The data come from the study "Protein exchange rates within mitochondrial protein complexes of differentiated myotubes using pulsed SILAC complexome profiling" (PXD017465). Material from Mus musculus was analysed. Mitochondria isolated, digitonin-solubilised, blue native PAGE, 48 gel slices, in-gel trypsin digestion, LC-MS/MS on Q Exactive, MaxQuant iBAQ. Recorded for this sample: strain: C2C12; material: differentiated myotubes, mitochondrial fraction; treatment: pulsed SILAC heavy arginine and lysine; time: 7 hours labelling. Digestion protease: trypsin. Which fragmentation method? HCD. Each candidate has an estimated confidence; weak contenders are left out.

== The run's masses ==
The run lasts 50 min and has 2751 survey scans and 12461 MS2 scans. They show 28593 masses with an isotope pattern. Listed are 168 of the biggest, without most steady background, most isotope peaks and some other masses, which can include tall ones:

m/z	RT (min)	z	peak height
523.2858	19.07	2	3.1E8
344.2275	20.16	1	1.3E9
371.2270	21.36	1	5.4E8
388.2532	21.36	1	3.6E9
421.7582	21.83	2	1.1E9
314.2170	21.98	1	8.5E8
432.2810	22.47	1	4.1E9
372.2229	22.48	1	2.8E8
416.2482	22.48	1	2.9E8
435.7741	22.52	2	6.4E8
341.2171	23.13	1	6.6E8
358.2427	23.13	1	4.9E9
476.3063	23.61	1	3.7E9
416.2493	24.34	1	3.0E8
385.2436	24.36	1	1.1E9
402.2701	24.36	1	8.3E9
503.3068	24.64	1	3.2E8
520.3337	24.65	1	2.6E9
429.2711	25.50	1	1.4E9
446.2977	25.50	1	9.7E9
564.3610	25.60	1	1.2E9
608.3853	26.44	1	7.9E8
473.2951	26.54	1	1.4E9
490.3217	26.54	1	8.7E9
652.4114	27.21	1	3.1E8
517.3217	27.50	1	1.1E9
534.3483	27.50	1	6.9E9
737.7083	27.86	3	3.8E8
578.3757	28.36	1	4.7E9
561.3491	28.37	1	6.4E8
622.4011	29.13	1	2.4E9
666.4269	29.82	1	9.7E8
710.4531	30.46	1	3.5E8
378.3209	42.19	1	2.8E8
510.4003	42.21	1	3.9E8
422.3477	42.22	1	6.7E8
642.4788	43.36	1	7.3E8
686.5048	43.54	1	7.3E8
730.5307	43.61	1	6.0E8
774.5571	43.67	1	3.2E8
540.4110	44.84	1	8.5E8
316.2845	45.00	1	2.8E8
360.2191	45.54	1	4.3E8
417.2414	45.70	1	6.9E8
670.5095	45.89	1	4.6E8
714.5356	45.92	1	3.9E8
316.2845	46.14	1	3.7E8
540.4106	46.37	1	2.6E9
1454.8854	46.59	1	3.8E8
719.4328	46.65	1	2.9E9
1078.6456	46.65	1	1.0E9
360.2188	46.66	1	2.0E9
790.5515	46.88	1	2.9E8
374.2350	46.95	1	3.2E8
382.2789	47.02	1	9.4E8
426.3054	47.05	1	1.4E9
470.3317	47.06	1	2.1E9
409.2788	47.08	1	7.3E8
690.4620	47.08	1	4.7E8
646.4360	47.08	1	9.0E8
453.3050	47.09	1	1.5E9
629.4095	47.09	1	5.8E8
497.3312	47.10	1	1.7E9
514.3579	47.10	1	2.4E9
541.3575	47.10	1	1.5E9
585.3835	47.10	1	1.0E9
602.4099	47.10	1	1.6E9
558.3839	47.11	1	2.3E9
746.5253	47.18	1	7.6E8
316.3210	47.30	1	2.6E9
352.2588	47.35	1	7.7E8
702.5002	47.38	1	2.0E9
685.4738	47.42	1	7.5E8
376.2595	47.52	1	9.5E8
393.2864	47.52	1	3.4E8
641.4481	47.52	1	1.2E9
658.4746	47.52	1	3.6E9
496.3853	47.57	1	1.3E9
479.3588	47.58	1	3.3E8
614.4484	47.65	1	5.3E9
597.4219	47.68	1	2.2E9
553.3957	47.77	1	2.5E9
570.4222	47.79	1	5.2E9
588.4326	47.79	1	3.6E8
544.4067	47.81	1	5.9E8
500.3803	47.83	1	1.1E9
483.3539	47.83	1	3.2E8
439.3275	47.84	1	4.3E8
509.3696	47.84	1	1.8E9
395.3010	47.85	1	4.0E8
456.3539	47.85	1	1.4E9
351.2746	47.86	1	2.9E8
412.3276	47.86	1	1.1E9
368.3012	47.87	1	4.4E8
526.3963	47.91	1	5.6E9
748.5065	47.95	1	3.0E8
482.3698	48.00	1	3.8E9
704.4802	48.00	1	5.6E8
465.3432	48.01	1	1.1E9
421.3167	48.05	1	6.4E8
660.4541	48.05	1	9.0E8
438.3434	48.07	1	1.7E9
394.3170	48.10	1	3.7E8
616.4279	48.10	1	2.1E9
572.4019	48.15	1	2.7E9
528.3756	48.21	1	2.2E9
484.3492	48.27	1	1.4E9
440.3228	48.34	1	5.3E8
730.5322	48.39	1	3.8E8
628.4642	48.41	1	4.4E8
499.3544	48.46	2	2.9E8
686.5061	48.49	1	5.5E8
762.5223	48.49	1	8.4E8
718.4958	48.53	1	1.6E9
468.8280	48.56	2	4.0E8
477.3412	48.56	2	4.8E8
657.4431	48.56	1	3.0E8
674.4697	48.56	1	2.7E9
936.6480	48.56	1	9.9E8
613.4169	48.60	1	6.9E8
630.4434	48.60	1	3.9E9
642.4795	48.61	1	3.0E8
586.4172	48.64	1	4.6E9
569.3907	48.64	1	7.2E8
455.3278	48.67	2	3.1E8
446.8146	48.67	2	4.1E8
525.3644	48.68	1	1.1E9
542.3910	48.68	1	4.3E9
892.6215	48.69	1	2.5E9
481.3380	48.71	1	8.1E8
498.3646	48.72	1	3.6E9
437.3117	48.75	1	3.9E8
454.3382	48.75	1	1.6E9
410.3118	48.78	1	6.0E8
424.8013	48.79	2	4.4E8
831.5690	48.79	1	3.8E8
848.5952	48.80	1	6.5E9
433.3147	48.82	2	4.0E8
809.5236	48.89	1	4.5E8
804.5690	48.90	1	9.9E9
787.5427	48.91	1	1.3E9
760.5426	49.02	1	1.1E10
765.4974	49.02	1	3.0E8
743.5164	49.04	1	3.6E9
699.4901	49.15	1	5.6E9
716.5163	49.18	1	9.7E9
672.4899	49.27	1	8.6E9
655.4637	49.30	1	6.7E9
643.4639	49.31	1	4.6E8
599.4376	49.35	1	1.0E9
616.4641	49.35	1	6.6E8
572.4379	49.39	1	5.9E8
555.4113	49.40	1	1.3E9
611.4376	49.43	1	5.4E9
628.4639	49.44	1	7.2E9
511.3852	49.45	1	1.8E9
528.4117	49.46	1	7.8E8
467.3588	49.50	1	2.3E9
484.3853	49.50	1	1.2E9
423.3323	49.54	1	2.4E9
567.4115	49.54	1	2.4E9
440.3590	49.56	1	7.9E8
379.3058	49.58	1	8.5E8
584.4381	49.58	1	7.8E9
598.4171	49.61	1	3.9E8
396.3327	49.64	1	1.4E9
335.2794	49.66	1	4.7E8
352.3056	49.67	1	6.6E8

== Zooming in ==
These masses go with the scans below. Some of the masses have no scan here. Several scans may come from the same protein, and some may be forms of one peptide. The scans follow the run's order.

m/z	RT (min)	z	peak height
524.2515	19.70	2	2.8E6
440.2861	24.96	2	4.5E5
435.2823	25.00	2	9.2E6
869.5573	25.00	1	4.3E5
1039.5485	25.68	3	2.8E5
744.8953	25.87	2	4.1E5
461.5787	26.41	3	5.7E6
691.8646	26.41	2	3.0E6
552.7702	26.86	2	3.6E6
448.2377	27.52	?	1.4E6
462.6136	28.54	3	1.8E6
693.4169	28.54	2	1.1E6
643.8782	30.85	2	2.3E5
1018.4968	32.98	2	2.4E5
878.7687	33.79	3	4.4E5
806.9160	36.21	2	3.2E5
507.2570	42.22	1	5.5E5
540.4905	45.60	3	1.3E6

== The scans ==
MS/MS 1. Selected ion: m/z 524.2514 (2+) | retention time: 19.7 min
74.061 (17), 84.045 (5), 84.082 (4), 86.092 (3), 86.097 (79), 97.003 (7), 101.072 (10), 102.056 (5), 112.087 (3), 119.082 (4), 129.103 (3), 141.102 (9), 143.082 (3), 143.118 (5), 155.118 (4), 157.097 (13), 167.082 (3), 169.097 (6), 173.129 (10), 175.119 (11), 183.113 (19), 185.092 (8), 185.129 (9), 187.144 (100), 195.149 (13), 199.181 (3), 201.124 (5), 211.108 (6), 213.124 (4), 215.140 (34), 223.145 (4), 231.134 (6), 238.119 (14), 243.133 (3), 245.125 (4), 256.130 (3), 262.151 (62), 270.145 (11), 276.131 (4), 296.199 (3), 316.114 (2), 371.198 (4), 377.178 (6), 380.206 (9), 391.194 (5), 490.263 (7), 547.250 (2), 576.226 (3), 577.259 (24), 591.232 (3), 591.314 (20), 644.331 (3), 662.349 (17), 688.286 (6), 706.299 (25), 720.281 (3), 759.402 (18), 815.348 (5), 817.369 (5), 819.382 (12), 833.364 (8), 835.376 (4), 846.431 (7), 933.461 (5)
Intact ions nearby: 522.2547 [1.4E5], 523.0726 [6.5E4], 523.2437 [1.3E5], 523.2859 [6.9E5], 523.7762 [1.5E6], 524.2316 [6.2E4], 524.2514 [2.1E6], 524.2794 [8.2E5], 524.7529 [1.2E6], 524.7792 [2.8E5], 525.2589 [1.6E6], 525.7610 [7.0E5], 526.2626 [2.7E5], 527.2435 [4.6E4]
Ion assignments:
ion	m/z
y1+	175.119
y2+	262.151
y3+	391.194
y5+	577.259
y7+	819.382
y2-NH3+	245.125
b2-H2O+	211.108
a2+	201.124
GEE internal	316.114
immonium E-H2O	84.045
immonium L/I	86.097
immonium E	102.056
immonium R-NH3	112.087
Rank 1: IDELGEESR
Confidence: 0.65
Could also be: IDLEGEESR, 0.30

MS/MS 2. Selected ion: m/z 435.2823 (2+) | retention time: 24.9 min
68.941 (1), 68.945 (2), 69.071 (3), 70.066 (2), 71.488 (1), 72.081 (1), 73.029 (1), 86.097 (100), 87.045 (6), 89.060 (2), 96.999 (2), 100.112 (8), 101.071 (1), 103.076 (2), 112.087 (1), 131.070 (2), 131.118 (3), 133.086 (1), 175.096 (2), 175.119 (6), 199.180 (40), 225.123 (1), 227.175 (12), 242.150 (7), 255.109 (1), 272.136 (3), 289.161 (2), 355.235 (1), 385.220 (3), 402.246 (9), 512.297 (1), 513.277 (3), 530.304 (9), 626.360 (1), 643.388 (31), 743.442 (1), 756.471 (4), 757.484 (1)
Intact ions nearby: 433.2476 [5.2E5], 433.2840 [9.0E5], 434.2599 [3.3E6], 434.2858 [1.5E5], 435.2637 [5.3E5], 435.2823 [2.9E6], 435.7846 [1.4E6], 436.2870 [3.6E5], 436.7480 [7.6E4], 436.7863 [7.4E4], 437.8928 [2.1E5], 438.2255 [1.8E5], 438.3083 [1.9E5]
Ion assignments:
ion	m/z
y1+	175.119
y2+	289.161
y3+	402.246
y4+	530.304
y5+	643.388
y6+	756.471
b2+	227.175
y2-NH3+	272.136
y3-NH3+	385.220
y4-NH3+	513.277
y5-NH3+	626.360
a2+	199.180
LQ internal	242.150
ILQ internal	355.235
immonium L/I	86.097
immonium Q	101.071
immonium R-NH3	112.087
Rank 1: IILQLNR
Confidence: 0.99

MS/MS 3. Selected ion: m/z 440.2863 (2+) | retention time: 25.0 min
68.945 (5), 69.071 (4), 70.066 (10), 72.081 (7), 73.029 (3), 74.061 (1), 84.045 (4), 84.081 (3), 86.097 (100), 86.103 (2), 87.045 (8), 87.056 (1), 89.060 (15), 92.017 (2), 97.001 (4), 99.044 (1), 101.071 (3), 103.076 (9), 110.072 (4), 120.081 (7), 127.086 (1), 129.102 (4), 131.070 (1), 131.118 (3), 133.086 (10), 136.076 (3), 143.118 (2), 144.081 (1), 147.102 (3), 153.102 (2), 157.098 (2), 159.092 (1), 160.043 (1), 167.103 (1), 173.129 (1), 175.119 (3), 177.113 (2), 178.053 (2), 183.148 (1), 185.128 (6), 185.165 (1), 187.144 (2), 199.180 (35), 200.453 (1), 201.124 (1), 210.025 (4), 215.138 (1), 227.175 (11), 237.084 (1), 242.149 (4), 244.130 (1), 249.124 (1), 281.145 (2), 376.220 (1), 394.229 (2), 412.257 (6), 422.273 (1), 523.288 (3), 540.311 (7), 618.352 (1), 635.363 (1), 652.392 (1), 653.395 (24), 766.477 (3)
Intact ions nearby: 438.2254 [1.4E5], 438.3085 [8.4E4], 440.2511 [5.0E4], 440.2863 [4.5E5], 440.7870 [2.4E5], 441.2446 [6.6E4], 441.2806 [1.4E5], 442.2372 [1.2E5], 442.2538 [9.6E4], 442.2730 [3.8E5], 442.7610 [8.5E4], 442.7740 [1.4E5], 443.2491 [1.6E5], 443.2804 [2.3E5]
Against scan 2, this peptide measures about 10.01 Da heavier. Recurring here: scan 2's b2+. Shifted by that mass: scan 2's y1+ to 185.128, y3+ to 412.257, y4+ to 540.311, y5+ to 653.395, y6+ to 766.477.
Ion assignments:
ion	m/z
y1+	185.128
y3+	412.257
y4+	540.311
y5+	653.395
y6+	766.477
b2+	227.175
y4-NH3+	523.288
a2+	199.180
LQ internal	242.149
immonium Q-NH3	84.045
immonium L/I	86.097
immonium N	87.056
immonium Q	101.071
Rank 1: IILQLNR[+10.0083]
Confidence: 0.98

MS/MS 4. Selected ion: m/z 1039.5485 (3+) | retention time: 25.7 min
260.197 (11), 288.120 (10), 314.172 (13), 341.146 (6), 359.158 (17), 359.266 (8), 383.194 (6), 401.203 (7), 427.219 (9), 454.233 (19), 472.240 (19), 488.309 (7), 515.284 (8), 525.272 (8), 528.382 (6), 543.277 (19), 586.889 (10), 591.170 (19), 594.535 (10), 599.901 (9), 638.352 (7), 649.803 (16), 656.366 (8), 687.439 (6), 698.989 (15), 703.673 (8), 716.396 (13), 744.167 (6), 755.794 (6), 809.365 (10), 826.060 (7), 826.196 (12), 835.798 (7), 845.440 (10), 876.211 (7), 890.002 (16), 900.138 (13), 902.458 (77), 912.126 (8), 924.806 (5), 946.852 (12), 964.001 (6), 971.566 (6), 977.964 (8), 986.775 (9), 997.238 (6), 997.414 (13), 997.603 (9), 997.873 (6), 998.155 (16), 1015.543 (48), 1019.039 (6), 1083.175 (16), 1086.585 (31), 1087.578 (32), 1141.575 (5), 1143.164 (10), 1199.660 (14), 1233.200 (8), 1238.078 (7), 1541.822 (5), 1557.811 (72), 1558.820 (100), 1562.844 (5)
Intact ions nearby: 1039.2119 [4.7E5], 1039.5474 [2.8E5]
Ion assignments: none
Rank 1: none found

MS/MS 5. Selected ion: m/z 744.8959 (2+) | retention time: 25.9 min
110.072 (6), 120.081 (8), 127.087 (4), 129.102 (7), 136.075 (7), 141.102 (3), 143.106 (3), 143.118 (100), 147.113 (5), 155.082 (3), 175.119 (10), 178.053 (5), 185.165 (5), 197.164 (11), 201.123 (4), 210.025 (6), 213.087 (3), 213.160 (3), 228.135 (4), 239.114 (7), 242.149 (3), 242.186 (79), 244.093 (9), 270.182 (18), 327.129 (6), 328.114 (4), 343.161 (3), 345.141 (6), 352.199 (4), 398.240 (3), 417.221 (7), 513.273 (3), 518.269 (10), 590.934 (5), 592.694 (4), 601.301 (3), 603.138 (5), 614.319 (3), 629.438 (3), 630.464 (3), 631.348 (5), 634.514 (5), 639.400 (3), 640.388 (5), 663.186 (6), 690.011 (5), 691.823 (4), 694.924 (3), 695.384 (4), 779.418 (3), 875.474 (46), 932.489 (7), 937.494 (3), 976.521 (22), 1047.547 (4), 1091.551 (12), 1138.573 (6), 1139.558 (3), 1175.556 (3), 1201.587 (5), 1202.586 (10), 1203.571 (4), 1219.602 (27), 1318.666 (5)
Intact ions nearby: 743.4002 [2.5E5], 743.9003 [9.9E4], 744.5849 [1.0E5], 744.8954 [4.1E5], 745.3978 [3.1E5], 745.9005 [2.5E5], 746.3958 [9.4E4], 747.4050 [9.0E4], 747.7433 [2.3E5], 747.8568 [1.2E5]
Ion assignments:
ion	m/z
y1+	175.119
y4+	417.221
y5+	518.269
y6+	631.348
y8+	875.474
y9+	976.521
y10+	1091.551
y11+	1219.602
y12+	1318.666
b2+	270.182
b3+	398.240
b4+	513.273
b5+	614.319
y11-H2O+	1201.587
y11-NH3+	1202.586
y11-H2O++	601.301
a1+	143.118
a2+	242.186
VQ internal	228.135
QD internal	244.093
QDT-H2O internal	327.129
VQD internal	343.161
QDT internal	345.141
immonium F	120.081
Rank 1: [+57.0215]-LVQDTPFLTGQGR
Confidence: 0.80

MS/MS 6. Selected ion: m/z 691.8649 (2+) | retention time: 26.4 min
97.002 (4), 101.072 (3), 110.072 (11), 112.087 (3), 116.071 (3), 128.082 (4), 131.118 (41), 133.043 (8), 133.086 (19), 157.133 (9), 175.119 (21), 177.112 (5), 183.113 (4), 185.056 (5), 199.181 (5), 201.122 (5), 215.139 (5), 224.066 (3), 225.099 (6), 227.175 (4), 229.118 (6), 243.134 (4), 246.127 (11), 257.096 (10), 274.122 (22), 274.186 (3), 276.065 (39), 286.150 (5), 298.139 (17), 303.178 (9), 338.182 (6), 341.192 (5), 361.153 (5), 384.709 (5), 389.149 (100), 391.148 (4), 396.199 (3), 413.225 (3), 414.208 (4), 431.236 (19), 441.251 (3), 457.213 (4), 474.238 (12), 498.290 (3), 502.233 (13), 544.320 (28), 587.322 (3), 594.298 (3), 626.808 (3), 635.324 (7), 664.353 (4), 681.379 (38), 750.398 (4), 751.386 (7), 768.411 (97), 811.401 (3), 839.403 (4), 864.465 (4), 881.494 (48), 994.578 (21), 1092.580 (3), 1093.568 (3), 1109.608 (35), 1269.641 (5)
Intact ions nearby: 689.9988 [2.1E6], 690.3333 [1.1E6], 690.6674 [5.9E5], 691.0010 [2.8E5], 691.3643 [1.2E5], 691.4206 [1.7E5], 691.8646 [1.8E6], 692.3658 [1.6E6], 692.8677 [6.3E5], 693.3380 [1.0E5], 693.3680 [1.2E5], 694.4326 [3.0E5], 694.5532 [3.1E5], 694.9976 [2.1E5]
Ion assignments:
ion	m/z
y1+	175.119
y2+	303.178
y3+	431.236
y4+	544.320
y5+	681.379
y5++	341.192
y6+	768.411
y6++	384.709
y7+	881.494
y7++	441.251
y8+	994.578
y9+	1109.608
y10+	1269.641
y10++	635.324
b2+	274.122
b3+	389.149
b4+	502.233
b7+	839.403
y2-NH3+	286.150
y3-H2O+	413.225
y3-NH3+	414.208
y5-NH3+	664.353
y6-H2O+	750.398
y6-NH3+	751.386
y7-NH3+	864.465
y9-NH3+	1092.580
y10-NH3++	626.808
a2+	246.127
a3+	361.153
a4+	474.238
LS-H2O internal	183.113
LL-CO internal	199.181
LS internal	201.122
SH internal	225.099
LL internal	227.175
DL internal	229.118
C[+57.0215]D internal	276.065
LSH internal	338.182
immonium Q	101.072
immonium H	110.072
immonium R-NH3	112.087
immonium C(cam)	133.043
Rank 1: LC[+57.0215]DLLSHLQQR
Confidence: 0.99

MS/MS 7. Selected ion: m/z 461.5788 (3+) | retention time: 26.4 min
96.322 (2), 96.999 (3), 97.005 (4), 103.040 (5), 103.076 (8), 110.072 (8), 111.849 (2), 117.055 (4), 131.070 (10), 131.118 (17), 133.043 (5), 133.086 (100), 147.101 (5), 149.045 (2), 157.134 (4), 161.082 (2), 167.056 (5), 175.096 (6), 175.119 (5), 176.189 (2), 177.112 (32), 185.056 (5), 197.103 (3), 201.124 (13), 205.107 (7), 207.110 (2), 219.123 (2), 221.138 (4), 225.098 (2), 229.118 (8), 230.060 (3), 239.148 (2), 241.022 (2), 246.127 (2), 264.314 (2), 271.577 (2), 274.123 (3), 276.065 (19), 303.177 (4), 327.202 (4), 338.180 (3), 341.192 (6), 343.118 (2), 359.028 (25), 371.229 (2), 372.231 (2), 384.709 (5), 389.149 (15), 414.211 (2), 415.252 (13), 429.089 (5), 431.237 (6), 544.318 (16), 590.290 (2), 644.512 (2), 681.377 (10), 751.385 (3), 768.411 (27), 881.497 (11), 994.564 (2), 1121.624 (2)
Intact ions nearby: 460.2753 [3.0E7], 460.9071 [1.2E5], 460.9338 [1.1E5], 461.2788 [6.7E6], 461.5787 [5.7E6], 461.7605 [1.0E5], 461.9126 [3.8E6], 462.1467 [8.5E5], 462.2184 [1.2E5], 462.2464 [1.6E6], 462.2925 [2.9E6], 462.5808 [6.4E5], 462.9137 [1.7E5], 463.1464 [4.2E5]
The same neutral mass as scan 6, in a different charge state and at about the same time. Recurring here: scan 6's y3+, y4+, y5+, y5++, y6+, y6++, y7+ and y8+.
Ion assignments:
ion	m/z
y1+	175.119
y2+	303.177
y3+	431.237
y4+	544.318
y5+	681.377
y5++	341.192
y6+	768.411
y6++	384.709
y7+	881.497
y8+	994.564
b2+	274.123
b3+	389.149
y3-NH3+	414.211
y6-NH3+	751.385
a2+	246.127
LSH internal	338.180
immonium H	110.072
immonium C(cam)	133.043
Rank 1: LC[+57.0215]DLLSHLQQR
Confidence: 0.99

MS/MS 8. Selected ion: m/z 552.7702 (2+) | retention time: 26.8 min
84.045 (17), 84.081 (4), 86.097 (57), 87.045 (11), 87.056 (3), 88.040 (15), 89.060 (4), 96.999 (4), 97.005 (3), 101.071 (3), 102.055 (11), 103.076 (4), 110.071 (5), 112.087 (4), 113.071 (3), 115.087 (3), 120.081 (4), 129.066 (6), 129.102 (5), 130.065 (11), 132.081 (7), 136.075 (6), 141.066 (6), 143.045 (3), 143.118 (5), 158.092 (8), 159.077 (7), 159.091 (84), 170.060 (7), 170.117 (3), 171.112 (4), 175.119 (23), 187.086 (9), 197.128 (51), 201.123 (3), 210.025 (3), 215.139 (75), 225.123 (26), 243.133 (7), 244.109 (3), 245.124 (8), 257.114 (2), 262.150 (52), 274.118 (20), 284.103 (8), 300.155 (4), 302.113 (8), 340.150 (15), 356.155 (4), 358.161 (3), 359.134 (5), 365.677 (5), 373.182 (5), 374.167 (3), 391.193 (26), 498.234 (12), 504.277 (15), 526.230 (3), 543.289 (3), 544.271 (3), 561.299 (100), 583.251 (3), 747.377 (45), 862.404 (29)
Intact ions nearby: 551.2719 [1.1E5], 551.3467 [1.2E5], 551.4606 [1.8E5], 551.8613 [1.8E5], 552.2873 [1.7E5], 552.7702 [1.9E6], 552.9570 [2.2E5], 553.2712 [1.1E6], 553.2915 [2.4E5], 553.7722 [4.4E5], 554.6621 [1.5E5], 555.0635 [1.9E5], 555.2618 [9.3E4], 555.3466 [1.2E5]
Ion assignments:
ion	m/z
y1+	175.119
y2+	262.150
y3+	391.193
y4+	504.277
y5+	561.299
y6+	747.377
y7+	862.404
b2+	243.133
b3+	358.161
y1-NH3+	158.092
y2-NH3+	245.124
y3-H2O+	373.182
y3-NH3+	374.167
y5-H2O+	543.289
y5-NH3+	544.271
y6-NH3++	365.677
b2-H2O+	225.123
b3-H2O+	340.150
b4-H2O+	526.230
b5-H2O+	583.251
a1+	102.055
a2+	215.139
GI-CO internal	143.118
GI internal	171.112
WG internal	244.109
DW-CO internal	274.118
GIE internal	300.155
DW internal	302.113
DWG internal	359.134
immonium E-H2O	84.045
immonium L/I	86.097
immonium D	88.040
immonium R-NH3	112.087
immonium W	159.091
Rank 1: ELDWGIESR
Confidence: 0.99

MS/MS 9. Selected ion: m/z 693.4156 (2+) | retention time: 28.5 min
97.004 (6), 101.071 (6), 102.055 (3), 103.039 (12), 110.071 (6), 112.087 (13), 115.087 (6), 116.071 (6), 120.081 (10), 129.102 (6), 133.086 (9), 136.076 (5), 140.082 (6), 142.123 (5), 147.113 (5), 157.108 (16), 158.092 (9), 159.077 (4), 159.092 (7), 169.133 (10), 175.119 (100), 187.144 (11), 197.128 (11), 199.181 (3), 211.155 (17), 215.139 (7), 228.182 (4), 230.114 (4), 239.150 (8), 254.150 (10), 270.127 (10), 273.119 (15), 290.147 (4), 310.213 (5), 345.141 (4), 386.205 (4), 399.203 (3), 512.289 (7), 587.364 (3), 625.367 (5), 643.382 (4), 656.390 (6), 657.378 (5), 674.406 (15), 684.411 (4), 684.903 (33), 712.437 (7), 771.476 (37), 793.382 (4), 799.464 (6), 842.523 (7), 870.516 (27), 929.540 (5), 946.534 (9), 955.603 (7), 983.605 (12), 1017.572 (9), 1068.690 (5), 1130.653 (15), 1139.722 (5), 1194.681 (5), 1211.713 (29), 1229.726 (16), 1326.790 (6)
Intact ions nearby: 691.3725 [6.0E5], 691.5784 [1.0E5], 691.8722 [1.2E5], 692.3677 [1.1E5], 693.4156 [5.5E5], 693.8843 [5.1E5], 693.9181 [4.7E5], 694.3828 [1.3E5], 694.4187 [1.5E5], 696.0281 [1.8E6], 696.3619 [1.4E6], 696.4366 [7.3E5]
Ion assignments:
ion	m/z
y1+	175.119
y2+	290.147
y6+	712.437
y7+	799.464
y8+	946.534
y9+	1017.572
y10+	1130.653
y11+	1229.726
b5+	587.364
b6+	674.406
b8+	870.516
b9+	983.605
b11+	1211.713
y1-H2O+	157.108
y1-NH3+	158.092
y2-NH3+	273.119
y3-NH3+	386.205
b2-NH3+	239.150
b6-H2O+	656.390
b6-NH3+	657.378
b11-NH3+	1194.681
a2+	228.182
a8+	842.523
a9+	955.603
precursor-H2O++	684.411
precursor-NH3++	684.903
PV-CO internal	169.133
PV internal	197.128
PVI internal	310.213
immonium R-NH3	112.087
immonium F	120.081
Rank 1: RVLAFSPVIIDR
Confidence: 0.99

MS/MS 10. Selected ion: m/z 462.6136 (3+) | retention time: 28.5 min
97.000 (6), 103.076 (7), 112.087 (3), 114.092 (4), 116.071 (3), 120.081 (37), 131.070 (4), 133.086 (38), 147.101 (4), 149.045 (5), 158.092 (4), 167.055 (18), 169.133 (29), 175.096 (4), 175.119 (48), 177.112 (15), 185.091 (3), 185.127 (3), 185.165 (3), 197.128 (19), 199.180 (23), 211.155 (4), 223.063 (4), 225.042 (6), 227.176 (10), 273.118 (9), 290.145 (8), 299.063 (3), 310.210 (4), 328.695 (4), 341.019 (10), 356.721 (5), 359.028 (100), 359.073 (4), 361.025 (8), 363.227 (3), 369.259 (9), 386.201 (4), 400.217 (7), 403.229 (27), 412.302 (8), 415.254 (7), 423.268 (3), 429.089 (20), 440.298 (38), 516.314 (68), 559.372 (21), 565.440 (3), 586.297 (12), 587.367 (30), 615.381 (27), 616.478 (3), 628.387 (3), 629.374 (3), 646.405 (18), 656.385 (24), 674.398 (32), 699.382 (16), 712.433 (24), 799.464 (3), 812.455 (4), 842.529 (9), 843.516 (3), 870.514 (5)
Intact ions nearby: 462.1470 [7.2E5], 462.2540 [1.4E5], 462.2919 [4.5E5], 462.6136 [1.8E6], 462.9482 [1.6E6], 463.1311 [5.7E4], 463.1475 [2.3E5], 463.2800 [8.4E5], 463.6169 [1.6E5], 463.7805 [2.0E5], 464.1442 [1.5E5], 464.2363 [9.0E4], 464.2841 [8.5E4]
The same neutral mass as scan 9, at another charge and at about the same time. The peaks in common include scan 9's b5+, b6+, b8+, y1+, y2+, y6+ and y7+.
Ion assignments:
ion	m/z
y1+	175.119
y2+	290.145
y3+	403.229
y4+	516.314
y5+	615.381
y6+	712.433
y6++	356.721
y7+	799.464
b3+	369.259
b4+	440.298
b5+	587.367
b6+	674.398
b8+	870.514
y1-NH3+	158.092
y2-NH3+	273.118
y3-NH3+	386.201
b2-NH3++	120.081
b4-NH3+	423.268
b6-H2O+	656.385
b6-H2O++	328.695
a4+	412.302
a5+	559.372
a6+	646.405
a8+	842.529
PV-CO internal	169.133
SP internal	185.091
LA internal	185.127
PV internal	197.128
II-CO internal	199.180
II internal	227.176
PVI internal	310.210
immonium R-NH3	112.087
Rank 1: RVLAFSPVIIDR
Confidence: 0.99

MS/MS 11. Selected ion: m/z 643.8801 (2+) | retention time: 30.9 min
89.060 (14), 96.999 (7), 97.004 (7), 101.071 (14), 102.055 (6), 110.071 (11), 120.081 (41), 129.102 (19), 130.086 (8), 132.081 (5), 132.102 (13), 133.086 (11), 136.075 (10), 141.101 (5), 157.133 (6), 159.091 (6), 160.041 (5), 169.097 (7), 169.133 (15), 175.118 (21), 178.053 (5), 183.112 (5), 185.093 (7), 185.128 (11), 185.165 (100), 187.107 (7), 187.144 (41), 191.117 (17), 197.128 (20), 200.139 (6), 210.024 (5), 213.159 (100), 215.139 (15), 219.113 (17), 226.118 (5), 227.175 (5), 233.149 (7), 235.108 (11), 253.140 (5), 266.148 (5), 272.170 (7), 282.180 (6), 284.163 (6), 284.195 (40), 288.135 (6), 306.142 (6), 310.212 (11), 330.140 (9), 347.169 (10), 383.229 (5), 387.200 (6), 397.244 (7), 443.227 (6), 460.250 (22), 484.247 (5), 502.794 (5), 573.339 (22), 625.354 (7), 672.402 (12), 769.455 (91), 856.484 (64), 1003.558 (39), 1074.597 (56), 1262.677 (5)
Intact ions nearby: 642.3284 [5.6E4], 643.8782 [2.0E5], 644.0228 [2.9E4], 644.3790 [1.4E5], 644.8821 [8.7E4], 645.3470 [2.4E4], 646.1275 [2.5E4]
Ion assignments:
ion	m/z
y1+	175.118
y2+	347.169
y3+	460.250
y4+	573.339
y5+	672.402
y6+	769.455
y7+	856.484
y8+	1003.558
y9+	1074.597
b2+	213.159
b3+	284.195
y2-NH3+	330.140
y3-NH3+	443.227
a2+	185.165
LA-CO internal	157.133
PV-CO internal	169.133
SP internal	185.093
LA internal	185.128
AF-CO internal	191.117
PV internal	197.128
AF internal	219.113
II internal	227.175
FS internal	235.108
AFS-H2O internal	288.135
AFS internal	306.142
PVI internal	310.212
SPVI internal	397.244
immonium F	120.081
Rank 1: VLAFSPVIID[+57.0215]R
Confidence: 0.90

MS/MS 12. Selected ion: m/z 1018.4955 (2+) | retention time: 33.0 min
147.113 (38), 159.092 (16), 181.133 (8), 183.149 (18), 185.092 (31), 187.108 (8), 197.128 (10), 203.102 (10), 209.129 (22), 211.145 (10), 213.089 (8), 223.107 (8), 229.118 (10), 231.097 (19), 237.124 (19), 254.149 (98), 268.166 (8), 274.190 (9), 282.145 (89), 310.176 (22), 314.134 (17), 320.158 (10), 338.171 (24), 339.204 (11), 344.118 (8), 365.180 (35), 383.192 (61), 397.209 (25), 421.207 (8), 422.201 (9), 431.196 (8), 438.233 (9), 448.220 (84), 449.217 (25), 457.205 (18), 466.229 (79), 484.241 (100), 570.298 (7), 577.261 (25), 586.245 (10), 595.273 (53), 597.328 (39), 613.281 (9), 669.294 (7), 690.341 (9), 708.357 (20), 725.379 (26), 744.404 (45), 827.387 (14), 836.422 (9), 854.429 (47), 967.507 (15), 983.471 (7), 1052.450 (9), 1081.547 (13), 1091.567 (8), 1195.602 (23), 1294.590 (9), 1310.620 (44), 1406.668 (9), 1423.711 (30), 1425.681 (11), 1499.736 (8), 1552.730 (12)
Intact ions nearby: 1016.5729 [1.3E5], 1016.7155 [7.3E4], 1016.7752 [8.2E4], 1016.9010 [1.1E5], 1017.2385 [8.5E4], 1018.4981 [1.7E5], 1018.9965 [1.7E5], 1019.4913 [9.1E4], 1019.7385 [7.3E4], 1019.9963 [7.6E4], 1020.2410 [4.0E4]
Ion assignments: none
Rank 1: none found

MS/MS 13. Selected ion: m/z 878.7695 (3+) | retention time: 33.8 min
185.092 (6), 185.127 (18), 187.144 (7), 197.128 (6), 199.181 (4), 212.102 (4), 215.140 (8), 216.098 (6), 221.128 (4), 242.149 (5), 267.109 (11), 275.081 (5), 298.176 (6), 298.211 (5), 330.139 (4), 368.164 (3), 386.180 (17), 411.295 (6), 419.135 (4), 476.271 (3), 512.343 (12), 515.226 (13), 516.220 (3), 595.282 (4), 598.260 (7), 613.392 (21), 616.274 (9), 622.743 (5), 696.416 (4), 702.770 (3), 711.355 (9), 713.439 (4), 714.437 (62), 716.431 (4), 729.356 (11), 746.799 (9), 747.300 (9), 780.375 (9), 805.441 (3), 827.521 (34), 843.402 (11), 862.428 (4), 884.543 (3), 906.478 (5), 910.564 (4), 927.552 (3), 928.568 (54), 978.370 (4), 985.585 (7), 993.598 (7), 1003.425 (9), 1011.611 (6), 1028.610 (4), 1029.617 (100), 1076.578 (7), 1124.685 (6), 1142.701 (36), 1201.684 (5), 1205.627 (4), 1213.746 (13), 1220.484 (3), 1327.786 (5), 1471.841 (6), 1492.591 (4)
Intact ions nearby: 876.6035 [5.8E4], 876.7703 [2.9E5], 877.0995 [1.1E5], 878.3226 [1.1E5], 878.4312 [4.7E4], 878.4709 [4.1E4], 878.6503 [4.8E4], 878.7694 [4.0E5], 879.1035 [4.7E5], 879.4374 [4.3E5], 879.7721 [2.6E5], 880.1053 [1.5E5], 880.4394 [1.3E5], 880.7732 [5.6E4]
Ion assignments:
ion	m/z
y1+	185.127
y2+	298.211
y3+	411.295
y4+	512.343
y5+	613.392
y6+	714.437
y7+	827.521
y8+	928.568
y9+	1029.617
y10+	1142.701
y11+	1213.746
y12+	1327.786
y14+	1471.841
b3+	386.180
b4+	515.226
b5+	616.274
b6+	729.356
b7+	843.402
b8+	1003.425
b10+	1220.484
b13+	1492.591
b13++	746.799
y8-H2O+	910.564
y9-H2O+	1011.611
y10-H2O+	1124.685
b5-H2O+	598.260
b6-H2O+	711.355
b12-NH3++	702.770
a2+	221.128
TL-CO internal	187.144
TL-H2O internal	197.128
TL internal	215.140
HE internal	267.109
NC[+57.0215] internal	275.081
GSNA internal	330.139
C[+57.0215]GSN internal	419.135
b13++ isotope	747.300
Rank 1: TFHETLNC[+57.0215]C[+57.0215]GSNALTTLTTTILR[+10.0083]
Confidence: 0.99

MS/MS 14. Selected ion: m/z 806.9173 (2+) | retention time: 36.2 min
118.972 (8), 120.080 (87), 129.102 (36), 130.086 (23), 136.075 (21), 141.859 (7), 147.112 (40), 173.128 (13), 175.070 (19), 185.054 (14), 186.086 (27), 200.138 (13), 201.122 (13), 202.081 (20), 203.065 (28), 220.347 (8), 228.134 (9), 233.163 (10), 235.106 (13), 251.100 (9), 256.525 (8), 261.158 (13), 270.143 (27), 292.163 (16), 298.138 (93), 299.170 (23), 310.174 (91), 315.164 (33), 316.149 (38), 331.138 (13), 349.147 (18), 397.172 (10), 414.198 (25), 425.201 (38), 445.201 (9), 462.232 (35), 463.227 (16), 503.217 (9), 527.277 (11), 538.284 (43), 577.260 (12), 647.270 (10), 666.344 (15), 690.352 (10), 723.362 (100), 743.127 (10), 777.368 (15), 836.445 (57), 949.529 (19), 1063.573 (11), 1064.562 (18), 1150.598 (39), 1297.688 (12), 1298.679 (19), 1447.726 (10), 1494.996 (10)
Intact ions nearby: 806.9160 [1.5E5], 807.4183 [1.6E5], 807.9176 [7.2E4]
Ion assignments:
ion	m/z
y1+	147.112
y2+	310.174
y3+	425.201
y4+	538.284
y5+	666.344
y6+	723.362
y7+	836.445
y8+	949.529
y9+	1063.573
y10+	1150.598
b2+	203.065
b3+	316.149
b7+	777.368
y1-H2O+	129.102
y1-NH3+	130.086
y2-H2O+	292.163
b2-H2O+	185.054
b3-H2O+	298.138
b4-H2O+	445.201
b6-NH3+	647.270
a2+	175.070
SI-CO internal	173.128
GQ internal	186.086
NL-CO internal	200.138
SI internal	201.122
SN internal	202.081
NL internal	228.134
IF-CO internal	233.163
FS internal	235.106
IF internal	261.158
IGQ internal	299.170
SNL internal	315.164
FSN-H2O internal	331.138
FSN internal	349.147
GQLD internal	414.198
IFSN internal	462.232
immonium F	120.080
immonium Y	136.075
Rank 1: DSIFSNLIGQLDYK
Confidence: 0.99

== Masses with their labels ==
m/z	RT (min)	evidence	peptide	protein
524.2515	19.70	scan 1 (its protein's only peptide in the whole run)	IDELGEESR (uncertain)	Xirp2, if the peptide is right (rests on one peptide)
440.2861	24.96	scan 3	IILQLNR[+10.0083]	Card19 (or a close relative)
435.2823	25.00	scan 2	IILQLNR	Card19 (or a close relative)
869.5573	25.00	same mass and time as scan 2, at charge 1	IILQLNR	Card19 (or a close relative)
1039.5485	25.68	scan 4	not assigned	-
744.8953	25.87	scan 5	[+57.0215]-LVQDTPFLTGQGR (uncertain)	Card19, if the peptide is right
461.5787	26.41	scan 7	LC[+57.0215]DLLSHLQQR	Card19
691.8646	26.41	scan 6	LC[+57.0215]DLLSHLQQR	Card19
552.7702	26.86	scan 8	ELDWGIESR	Card19
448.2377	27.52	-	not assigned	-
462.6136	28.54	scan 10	RVLAFSPVIIDR	Card19
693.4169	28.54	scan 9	RVLAFSPVIIDR	Card19
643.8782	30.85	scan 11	VLAFSPVIID[+57.0215]R	Card19
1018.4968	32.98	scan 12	not assigned	-
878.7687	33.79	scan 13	TFHETLNC[+57.0215]C[+57.0215]GSNALTTLTTTILR[+10.0083]	Cd81
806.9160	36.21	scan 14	DSIFSNLIGQLDYK	Hadha
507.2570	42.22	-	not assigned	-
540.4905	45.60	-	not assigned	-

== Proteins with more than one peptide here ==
- Scans 2, 3, 6, 7, 8, 9, 10 and 11: 5 peptides of Caspase recruitment domain-containing protein 19 (Card19, Q9D1I2). These scans cover residues 31-37, 62-72, 108-116 and 155-166 of its 183 residues. 1 of the peptides could also come from a close relative. Scan 5 may belong here too.